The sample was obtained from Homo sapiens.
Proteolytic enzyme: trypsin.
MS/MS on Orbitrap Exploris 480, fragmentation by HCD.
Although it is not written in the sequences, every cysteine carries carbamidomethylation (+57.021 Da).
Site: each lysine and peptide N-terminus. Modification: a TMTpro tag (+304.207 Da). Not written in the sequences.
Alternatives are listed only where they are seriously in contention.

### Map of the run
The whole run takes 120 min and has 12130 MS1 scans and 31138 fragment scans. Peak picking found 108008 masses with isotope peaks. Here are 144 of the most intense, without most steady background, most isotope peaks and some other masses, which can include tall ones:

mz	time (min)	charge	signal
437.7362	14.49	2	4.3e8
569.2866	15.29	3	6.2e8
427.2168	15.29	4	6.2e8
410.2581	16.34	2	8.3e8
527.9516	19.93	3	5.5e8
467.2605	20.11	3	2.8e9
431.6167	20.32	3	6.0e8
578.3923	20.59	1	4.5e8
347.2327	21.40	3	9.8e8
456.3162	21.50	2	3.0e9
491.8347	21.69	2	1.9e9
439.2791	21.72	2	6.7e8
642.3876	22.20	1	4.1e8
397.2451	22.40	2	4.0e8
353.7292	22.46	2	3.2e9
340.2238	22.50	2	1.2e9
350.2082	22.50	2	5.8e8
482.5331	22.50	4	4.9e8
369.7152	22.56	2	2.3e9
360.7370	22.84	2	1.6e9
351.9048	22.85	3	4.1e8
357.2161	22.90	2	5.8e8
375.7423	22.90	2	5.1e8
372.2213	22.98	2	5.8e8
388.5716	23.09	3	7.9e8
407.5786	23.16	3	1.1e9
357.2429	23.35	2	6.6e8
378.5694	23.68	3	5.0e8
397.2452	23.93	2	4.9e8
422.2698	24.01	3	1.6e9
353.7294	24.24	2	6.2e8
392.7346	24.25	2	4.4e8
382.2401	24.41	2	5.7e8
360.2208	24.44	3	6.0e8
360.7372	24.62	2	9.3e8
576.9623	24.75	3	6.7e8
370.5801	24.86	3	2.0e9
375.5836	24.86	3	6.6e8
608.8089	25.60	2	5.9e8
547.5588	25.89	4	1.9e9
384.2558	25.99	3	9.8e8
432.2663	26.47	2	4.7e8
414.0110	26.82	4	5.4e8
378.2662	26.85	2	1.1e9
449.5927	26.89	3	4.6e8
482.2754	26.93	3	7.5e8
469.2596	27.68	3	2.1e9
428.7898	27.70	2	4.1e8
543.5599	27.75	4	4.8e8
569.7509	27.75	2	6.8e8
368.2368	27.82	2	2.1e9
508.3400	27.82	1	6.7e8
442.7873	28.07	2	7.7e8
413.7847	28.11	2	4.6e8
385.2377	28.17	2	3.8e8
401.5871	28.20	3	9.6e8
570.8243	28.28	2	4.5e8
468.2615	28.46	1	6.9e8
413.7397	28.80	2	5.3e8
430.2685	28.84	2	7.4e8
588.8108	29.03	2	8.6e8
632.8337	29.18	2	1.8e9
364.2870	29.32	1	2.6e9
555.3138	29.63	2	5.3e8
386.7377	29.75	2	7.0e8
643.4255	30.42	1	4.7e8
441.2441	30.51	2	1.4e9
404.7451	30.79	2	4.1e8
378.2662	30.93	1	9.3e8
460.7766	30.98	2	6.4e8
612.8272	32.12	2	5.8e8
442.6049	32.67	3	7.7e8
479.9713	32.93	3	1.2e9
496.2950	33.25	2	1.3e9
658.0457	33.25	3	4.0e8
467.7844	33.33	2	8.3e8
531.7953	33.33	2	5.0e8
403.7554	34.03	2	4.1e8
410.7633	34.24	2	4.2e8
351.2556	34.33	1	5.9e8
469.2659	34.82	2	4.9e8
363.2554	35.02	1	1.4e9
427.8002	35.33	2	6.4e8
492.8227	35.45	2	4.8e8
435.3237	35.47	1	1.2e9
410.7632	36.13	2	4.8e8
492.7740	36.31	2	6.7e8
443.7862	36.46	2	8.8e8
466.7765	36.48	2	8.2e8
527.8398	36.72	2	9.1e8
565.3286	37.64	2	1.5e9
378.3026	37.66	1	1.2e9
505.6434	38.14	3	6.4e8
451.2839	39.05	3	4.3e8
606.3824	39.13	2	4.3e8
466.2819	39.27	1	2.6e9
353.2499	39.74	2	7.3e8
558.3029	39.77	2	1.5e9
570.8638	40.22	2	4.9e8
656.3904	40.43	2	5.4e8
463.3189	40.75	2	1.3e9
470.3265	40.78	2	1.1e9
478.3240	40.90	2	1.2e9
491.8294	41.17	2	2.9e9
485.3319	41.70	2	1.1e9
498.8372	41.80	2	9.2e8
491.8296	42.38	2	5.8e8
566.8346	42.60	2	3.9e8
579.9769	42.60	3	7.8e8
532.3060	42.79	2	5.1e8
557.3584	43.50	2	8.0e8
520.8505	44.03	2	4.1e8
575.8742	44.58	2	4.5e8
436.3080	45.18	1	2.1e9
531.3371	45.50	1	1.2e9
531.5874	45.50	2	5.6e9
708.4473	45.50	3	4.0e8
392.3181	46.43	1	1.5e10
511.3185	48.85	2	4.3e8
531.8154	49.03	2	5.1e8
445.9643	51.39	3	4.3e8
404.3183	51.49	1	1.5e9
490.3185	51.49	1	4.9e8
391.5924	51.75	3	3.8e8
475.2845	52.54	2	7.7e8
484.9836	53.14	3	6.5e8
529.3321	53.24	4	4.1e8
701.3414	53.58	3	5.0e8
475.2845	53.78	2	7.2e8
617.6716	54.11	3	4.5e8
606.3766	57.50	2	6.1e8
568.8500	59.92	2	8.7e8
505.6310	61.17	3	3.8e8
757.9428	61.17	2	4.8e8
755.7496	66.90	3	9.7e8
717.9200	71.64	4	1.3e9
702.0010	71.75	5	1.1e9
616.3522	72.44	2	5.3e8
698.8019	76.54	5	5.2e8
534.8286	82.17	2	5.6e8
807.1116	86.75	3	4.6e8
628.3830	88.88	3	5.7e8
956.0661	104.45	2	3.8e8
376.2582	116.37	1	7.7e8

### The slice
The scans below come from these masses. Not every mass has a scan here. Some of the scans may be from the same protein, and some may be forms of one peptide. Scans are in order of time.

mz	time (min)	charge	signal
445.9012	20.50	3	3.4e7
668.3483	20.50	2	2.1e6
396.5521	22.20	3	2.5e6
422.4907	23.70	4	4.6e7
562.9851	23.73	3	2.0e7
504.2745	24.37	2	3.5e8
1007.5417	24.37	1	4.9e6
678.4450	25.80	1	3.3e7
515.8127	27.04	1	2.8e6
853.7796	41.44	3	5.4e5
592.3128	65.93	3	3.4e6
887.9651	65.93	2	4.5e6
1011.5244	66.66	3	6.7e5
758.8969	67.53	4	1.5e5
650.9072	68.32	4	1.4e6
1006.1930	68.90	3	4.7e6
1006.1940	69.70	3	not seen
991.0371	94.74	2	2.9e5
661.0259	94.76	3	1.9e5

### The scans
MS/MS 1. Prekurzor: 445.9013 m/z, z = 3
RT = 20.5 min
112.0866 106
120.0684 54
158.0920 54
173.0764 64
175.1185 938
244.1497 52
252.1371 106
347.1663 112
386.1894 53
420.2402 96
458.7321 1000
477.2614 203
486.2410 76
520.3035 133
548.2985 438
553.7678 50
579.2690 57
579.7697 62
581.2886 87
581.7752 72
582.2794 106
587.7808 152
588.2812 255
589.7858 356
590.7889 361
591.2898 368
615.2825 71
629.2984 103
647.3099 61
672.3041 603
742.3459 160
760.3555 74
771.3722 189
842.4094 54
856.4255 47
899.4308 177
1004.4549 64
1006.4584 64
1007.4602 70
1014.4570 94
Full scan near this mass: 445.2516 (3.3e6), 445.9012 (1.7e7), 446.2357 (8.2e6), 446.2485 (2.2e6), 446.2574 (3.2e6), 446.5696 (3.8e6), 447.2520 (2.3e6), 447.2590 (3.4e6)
Rank 1: DGAVGERGDR
Match probability: 0.99
Other possibilities: none found
Protein: Collagen alpha-2(V) chain (COL5A2, P05997)
Interpreted peaks: 112.0866 (immonium R-NH3); 158.0920 (y1-NH3); 175.1185 (y1); 252.1371 (y4++); 347.1663 (y3); 386.1894 (y7-NH3++); 420.2402 (b1); 458.7321 (y9++); 477.2614 (b2); 486.2410 (y4-NH3); 520.3035 (a3); 548.2985 (b3); 581.2886 (b9++); 615.2825 (y5-NH3); 672.3041 (y6-NH3); 771.3722 (y7-NH3); 842.4094 (y8-NH3); 899.4308 (y9-NH3)

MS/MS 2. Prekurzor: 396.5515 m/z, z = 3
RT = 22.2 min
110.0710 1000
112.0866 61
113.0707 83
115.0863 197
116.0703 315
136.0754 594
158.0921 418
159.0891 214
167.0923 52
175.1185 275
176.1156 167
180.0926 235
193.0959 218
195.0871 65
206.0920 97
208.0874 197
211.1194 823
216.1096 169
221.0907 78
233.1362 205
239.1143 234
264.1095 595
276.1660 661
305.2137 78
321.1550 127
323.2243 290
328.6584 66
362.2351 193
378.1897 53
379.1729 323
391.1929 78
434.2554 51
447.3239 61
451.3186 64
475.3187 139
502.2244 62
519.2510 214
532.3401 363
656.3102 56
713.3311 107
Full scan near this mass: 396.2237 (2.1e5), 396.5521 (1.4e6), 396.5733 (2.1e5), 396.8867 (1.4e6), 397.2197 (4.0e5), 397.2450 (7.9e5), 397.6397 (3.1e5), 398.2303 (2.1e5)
Rank 1: GLGHQDTR
Match probability: 0.99
Other possibilities: none found
Protein: Mitochondrial Rho GTPase 2 (RHOT2, Q8IXI1)
Interpreted peaks: 110.0710 (immonium H); 112.0866 (immonium R-NH3); 158.0921 (y1-NH3); 175.1185 (y1); 276.1660 (y2); 305.2137 (cleaved tag); 328.6584 (y5++); 362.2351 (b1); 391.1929 (y3); 447.3239 (a2); 475.3187 (b2); 502.2244 (y4-NH3); 519.2510 (y4); 532.3401 (b3); 656.3102 (y5); 713.3311 (y6)

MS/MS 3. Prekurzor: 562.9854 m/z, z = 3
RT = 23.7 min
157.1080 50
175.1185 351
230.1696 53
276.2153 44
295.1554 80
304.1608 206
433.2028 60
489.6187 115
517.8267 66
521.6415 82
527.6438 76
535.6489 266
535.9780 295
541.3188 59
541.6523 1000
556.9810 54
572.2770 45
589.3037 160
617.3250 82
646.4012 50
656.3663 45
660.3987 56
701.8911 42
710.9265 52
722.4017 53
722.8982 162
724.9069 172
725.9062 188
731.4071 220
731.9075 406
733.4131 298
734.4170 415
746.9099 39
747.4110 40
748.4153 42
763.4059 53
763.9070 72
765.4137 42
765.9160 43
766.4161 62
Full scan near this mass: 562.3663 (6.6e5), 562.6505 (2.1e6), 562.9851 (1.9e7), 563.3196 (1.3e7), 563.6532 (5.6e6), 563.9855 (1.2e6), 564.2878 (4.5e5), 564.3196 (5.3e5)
Rank 1: M(+15.99)KVDREER
Match probability: 0.99
Other possibilities: none found
Protein: Inter-alpha-trypsin inhibitor heavy chain H1 (ITIH1, P19827)
Interpreted peaks: 157.1080 (y1-H2O); 175.1185 (y1); 295.1554 (y4++); 304.1608 (y2); 433.2028 (y3); 541.6523 (p-CH4SO+++); 556.9810 (p-H2O+++); 572.2770 (y4-NH3); 589.3037 (y4)

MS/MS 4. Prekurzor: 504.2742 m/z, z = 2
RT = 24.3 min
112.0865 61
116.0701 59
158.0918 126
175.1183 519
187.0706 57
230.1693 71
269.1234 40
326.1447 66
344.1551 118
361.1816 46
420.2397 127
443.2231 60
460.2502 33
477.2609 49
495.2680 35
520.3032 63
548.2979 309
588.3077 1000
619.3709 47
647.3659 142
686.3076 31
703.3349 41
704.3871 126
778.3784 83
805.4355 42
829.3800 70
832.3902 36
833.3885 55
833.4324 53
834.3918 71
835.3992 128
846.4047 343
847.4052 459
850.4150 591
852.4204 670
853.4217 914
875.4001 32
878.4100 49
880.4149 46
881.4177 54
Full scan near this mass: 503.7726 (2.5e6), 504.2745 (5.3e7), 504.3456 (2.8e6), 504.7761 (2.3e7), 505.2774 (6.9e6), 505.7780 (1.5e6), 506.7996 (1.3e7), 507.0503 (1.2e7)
Compared with scan 1, this peptide measures about 328.15 Da lighter. Recurring here: scan 1's b1, b2, b3 and y1.
Rank 1: DGAVGER
Match probability: 0.99
Other possibilities: none found
Protein: Collagen alpha-2(V) chain (COL5A2, P05997)
Interpreted peaks: 112.0865 (immonium R-NH3); 158.0918 (y1-NH3); 175.1183 (y1); 187.0706 (int(GE)); 344.1551 (y3-NH3); 361.1816 (y3); 420.2397 (b1); 443.2231 (y4-NH3); 460.2502 (y4); 477.2609 (b2); 495.2680 (p-H2O++); 520.3032 (a3); 548.2979 (b3); 588.3077 (y6); 619.3709 (a4); 647.3659 (b4); 704.3871 (b5); 805.4355 (a6); 833.4324 (b6)

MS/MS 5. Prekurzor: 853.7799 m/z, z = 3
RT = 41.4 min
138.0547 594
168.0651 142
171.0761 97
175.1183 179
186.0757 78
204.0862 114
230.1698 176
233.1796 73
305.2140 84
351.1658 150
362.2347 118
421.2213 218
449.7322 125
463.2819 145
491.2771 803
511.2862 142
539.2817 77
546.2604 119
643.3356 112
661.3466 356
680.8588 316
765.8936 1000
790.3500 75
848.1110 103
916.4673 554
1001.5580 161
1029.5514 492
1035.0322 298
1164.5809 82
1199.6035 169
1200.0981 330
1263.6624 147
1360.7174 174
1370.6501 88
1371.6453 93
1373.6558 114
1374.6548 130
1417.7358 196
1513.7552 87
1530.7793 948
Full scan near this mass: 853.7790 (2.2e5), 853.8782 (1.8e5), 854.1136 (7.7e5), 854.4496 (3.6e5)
Rank 1: GPRGDPGTVGPPGPVGERGAPGNR picked at isotope +1
Match probability: 0.40
Other possibilities: GPRGDPGTVGPPGPVGERGAPGN(+0.98)R (confidence 0.20); none of these (confidence 0.40)
Either deamidation, or the instrument picked a heavier isotope.
Protein: Collagen alpha-2(V) chain (COL5A2, P05997), if the peptide is right
Interpreted peaks, assuming the first: 175.1183 (y1); 305.2140 (cleaved tag); 362.2347 (b1); 680.8588 (y14++); 916.4673 (b17++); 1263.6624 (y13); 1360.7174 (y14); 1417.7358 (y15)

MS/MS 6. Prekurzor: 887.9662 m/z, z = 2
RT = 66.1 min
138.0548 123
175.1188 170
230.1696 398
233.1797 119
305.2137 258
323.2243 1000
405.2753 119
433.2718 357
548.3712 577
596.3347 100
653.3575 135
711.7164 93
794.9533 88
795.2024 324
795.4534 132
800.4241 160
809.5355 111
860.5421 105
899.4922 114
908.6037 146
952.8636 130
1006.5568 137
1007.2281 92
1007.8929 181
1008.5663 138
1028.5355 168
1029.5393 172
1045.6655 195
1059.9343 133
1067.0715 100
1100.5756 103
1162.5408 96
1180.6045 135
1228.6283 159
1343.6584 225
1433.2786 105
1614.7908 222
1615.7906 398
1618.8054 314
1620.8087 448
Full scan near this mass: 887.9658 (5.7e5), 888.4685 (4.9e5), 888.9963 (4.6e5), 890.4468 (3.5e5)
Rank 1: QYYEGSEIVVAGR
Match probability: 0.90
Other possibilities: none found
Protein: Inter-alpha-trypsin inhibitor heavy chain H1 (ITIH1, P19827)
Interpreted peaks: 175.1188 (y1); 305.2137 (cleaved tag); 405.2753 (a1); 433.2718 (b1); 596.3347 (b2)

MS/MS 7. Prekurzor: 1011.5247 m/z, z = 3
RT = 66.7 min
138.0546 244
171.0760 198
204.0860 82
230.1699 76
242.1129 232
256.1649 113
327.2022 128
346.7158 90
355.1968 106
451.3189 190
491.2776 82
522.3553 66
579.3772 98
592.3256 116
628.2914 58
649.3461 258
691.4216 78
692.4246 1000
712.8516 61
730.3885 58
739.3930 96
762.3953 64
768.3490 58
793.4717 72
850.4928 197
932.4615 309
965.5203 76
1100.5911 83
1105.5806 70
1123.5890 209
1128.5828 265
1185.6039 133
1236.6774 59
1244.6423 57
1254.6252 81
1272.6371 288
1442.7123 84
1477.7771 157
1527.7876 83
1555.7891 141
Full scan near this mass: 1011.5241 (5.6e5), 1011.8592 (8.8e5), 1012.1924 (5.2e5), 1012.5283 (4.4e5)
Rank 1: GETGP(+15.99)P(+15.99)GPVGSP(+15.99)GLP(+15.99)GAIGTDGTP(+15.99)GAK
Match probability: 0.75
Other possibilities: none of these (confidence 0.25)
Protein: Collagen alpha-2(V) chain (COL5A2, P05997), if the peptide is right
Interpreted peaks: 171.0760 (int(GP(+15.99))); 242.1129 (int(P(+15.99)GA)); 346.7158 (y4++); 355.1968 (int(LP(+15.99)GA)); 451.3189 (y1); 491.2776 (b2); 522.3553 (y2); 579.3772 (y3); 592.3256 (b3); 649.3461 (b4); 692.4246 (y4); 730.3885 (y13-H2O++); 739.3930 (y13++); 762.3953 (b5); 793.4717 (y5); 850.4928 (y6); 932.4615 (b7); 965.5203 (y7); 1100.5911 (a9); 1105.5806 (y9-H2O); 1123.5890 (y9); 1128.5828 (b9); 1185.6039 (b10); 1236.6774 (y10); 1244.6423 (a11); 1254.6252 (b11-H2O); 1272.6371 (b11); 1442.7123 (b13); 1477.7771 (y13); 1527.7876 (a14); 1555.7891 (b14)

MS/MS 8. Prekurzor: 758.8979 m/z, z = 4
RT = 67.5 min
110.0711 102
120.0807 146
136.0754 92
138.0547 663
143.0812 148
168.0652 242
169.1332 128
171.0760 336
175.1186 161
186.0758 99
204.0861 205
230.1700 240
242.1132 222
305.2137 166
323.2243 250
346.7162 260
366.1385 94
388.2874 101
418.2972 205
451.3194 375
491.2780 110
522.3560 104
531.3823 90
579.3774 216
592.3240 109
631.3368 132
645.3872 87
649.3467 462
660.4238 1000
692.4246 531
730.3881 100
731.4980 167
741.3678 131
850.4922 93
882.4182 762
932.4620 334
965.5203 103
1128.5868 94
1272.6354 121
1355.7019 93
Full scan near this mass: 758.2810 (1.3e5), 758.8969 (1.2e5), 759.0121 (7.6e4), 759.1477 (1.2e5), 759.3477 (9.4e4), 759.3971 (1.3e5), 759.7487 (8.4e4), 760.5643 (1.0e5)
Rank 1: GETGP(+15.99)P(+15.99)GPVGSP(+15.99)GLP(+15.99)GAIGTDGTP(+15.99)GAK
Match probability: 0.40
Other possibilities: none of these (confidence 0.60)
Protein: Collagen alpha-2(V) chain (COL5A2, P05997), if the peptide is right
Interpreted peaks: 242.1132 (int(P(+15.99)GA)); 305.2137 (cleaved tag); 346.7162 (y4++); 451.3194 (y1); 491.2780 (b2); 522.3560 (y2); 579.3774 (y3); 592.3240 (b3); 631.3368 (b4-H2O); 649.3467 (b4); 692.4246 (y4); 730.3881 (y13-H2O++); 850.4922 (y6); 932.4620 (b7); 965.5203 (y7); 1128.5868 (b9); 1272.6354 (b11)

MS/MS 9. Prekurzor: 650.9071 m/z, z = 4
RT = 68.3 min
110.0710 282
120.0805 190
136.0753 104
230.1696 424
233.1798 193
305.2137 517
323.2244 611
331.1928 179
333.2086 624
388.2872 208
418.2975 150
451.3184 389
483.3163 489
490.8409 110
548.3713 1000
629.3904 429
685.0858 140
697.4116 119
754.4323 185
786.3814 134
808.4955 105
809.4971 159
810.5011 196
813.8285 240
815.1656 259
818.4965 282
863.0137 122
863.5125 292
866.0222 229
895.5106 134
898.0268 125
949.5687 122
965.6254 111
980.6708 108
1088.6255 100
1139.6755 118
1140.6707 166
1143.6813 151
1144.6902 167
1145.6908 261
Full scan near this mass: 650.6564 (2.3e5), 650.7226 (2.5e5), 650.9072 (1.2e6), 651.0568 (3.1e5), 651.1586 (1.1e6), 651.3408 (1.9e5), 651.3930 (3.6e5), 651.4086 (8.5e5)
Rank 1: LKN(+0.98)GELENIKPK
Match probability: 0.99
Other possibilities: none found
Protein: Platelet-activating factor acetylhydrolase IB subunit alpha2 (PAFAH1B2, P68402)
Interpreted peaks: 305.2137 (cleaved tag); 418.2975 (b1); 451.3184 (y1); 483.3163 (b3++); 490.8409 (y3++); 548.3713 (y2); 685.0858 (b10+++); 697.4116 (b7++); 754.4323 (b8++); 809.4971 (y9-H2O++); 818.4965 (y9++); 965.6254 (b3); 980.6708 (y3)

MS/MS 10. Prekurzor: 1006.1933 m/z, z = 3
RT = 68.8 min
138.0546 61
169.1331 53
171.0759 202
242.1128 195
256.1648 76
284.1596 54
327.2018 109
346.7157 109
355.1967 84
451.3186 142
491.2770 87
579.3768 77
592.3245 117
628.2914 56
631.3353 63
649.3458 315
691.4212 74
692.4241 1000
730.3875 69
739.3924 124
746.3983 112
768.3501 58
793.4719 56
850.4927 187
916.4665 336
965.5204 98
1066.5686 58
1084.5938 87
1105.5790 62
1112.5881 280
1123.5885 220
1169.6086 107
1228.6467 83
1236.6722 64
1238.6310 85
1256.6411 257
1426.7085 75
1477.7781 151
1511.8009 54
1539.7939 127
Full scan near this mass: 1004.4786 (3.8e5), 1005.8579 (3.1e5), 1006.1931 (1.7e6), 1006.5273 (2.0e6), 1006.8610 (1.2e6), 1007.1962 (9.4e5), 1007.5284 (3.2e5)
Rank 1: GETGPP(+15.99)GPVGSP(+15.99)GLP(+15.99)GAIGTDGTP(+15.99)GAK
Match probability: 0.75
Other possibilities: none of these (confidence 0.25)
Protein: Collagen alpha-2(V) chain (COL5A2, P05997), if the peptide is right
Interpreted peaks: 171.0759 (int(P(+15.99)G)); 242.1128 (int(P(+15.99)GA)); 284.1596 (int(P(+15.99)GL)); 346.7157 (y4++); 355.1967 (int(LP(+15.99)GA)); 451.3186 (y1); 491.2770 (b2); 579.3768 (y3); 592.3245 (b3); 631.3353 (b4-H2O); 649.3458 (b4); 692.4241 (y4); 730.3875 (y13-H2O++); 739.3924 (y13++); 746.3983 (b5); 793.4719 (y5); 850.4927 (y6); 916.4665 (b7); 965.5204 (y7); 1066.5686 (y8); 1084.5938 (a9); 1105.5790 (y9-H2O); 1112.5881 (b9); 1123.5885 (y9); 1169.6086 (b10); 1228.6467 (a11); 1236.6722 (y10); 1238.6310 (b11-H2O); 1256.6411 (b11); 1426.7085 (b13); 1477.7781 (y13); 1511.8009 (a14); 1539.7939 (b14)

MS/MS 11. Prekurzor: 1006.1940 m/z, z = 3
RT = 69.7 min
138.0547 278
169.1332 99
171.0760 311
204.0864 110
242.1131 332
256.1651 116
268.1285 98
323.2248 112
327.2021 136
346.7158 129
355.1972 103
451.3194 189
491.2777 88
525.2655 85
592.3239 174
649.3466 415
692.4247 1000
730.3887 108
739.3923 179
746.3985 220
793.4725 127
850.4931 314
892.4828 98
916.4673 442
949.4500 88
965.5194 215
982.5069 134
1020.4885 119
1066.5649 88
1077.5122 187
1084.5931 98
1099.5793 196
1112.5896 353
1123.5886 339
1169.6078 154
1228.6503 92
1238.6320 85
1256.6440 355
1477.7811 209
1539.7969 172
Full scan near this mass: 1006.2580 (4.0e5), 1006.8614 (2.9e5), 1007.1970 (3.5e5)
Rank 1: GETGPP(+15.99)GPVGSP(+15.99)GLP(+15.99)GAIGTDGTP(+15.99)GAK
Match probability: 0.75
Other possibilities: none of these (confidence 0.25)
Protein: Collagen alpha-2(V) chain (COL5A2, P05997), if the peptide is right
Interpreted peaks: 171.0760 (int(P(+15.99)G)); 242.1131 (int(P(+15.99)GA)); 268.1285 (int(GPP(+15.99))); 346.7158 (y4++); 355.1972 (int(LP(+15.99)GA)); 451.3194 (y1); 491.2777 (b2); 525.2655 (int(P(+15.99)GLP(+15.99)GA)); 592.3239 (b3); 649.3466 (b4); 692.4247 (y4); 730.3887 (y13-H2O++); 739.3923 (y13++); 746.3985 (b5); 793.4725 (y5); 850.4931 (y6); 916.4673 (b7); 965.5194 (y7); 1066.5649 (y8); 1084.5931 (a9); 1112.5896 (b9); 1123.5886 (y9); 1169.6078 (b10); 1228.6503 (a11); 1238.6320 (b11-H2O); 1256.6440 (b11); 1477.7811 (y13); 1539.7969 (b14)

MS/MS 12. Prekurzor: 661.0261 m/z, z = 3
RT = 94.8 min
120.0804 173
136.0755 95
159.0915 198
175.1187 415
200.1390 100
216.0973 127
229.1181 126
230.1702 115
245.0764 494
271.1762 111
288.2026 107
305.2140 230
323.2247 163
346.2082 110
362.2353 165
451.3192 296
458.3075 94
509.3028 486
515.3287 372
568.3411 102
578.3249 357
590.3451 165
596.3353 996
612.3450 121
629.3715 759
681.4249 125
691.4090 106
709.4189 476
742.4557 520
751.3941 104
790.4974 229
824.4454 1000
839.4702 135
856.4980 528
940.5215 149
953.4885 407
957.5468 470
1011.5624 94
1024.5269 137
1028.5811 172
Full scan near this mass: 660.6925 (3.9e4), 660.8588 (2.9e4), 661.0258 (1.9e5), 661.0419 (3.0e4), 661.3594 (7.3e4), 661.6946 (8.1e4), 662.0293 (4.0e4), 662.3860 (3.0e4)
Rank 1: GFSLDEATNLNGGLLR
Match probability: 0.99
Other possibilities: none found
Protein: Inter-alpha-trypsin inhibitor heavy chain H1 (ITIH1, P19827)
Interpreted peaks: 120.0804 (immonium F); 175.1187 (y1); 216.0973 (int(TN)); 229.1181 (int(LD)); 245.0764 (int(DE)); 271.1762 (y2-NH3); 288.2026 (y2); 305.2140 (cleaved tag); 362.2353 (b1); 458.3075 (y4); 509.3028 (b2); 515.3287 (y5); 568.3411 (a3); 578.3249 (b3-H2O); 596.3353 (b3); 612.3450 (y6-NH3); 629.3715 (y6); 681.4249 (a4); 691.4090 (b4-H2O); 709.4189 (b4); 742.4557 (y7); 824.4454 (b5); 839.4702 (y8-NH3); 856.4980 (y8); 940.5215 (y9-NH3); 953.4885 (b6); 957.5468 (y9); 1011.5624 (y10-NH3); 1024.5269 (b7); 1028.5811 (y10)

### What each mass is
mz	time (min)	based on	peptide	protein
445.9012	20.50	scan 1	DGAVGERGDR	COL5A2
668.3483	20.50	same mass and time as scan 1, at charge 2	DGAVGERGDR	COL5A2
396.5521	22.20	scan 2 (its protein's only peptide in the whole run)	GLGHQDTR	RHOT2 (rests on one peptide)
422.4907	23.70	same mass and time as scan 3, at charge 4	M(+15.99)KVDREER	ITIH1
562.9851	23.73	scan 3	M(+15.99)KVDREER	ITIH1
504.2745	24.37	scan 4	DGAVGER	COL5A2
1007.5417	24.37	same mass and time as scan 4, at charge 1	DGAVGER	COL5A2
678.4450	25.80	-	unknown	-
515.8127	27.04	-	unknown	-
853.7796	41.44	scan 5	GPRGDPGTVGPPGPVGERGAPGNR picked at isotope +1 (only a guess)	COL5A2, if the peptide is right
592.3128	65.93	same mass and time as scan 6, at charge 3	QYYEGSEIVVAGR	ITIH1
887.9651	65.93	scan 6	QYYEGSEIVVAGR	ITIH1
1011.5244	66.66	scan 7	GETGP(+15.99)P(+15.99)GPVGSP(+15.99)GLP(+15.99)GAIGTDGTP(+15.99)GAK (uncertain)	COL5A2, if the peptide is right
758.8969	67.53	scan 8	GETGP(+15.99)P(+15.99)GPVGSP(+15.99)GLP(+15.99)GAIGTDGTP(+15.99)GAK (only a guess)	COL5A2, if the peptide is right
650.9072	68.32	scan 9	LKN(+0.98)GELENIKPK	PAFAH1B2
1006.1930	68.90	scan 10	GETGPP(+15.99)GPVGSP(+15.99)GLP(+15.99)GAIGTDGTP(+15.99)GAK (uncertain)	COL5A2, if the peptide is right
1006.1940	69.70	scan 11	GETGPP(+15.99)GPVGSP(+15.99)GLP(+15.99)GAIGTDGTP(+15.99)GAK (uncertain)	COL5A2, if the peptide is right
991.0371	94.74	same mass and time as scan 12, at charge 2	GFSLDEATNLNGGLLR	ITIH1
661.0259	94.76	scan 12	GFSLDEATNLNGGLLR	ITIH1

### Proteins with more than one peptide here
- Scans 1 and 4: 2 peptides of Collagen alpha-2(V) chain (COL5A2, P05997). These scans cover residues 1061-1070 of its 1499 residues. Scans 5, 7, 8, 10 and 11 may belong here too.
- Scans 3, 6 and 12: 3 peptides of Inter-alpha-trypsin inhibitor heavy chain H1 (ITIH1, P19827). These scans cover residues 361-376, 502-514 and 579-586 of its 911 residues.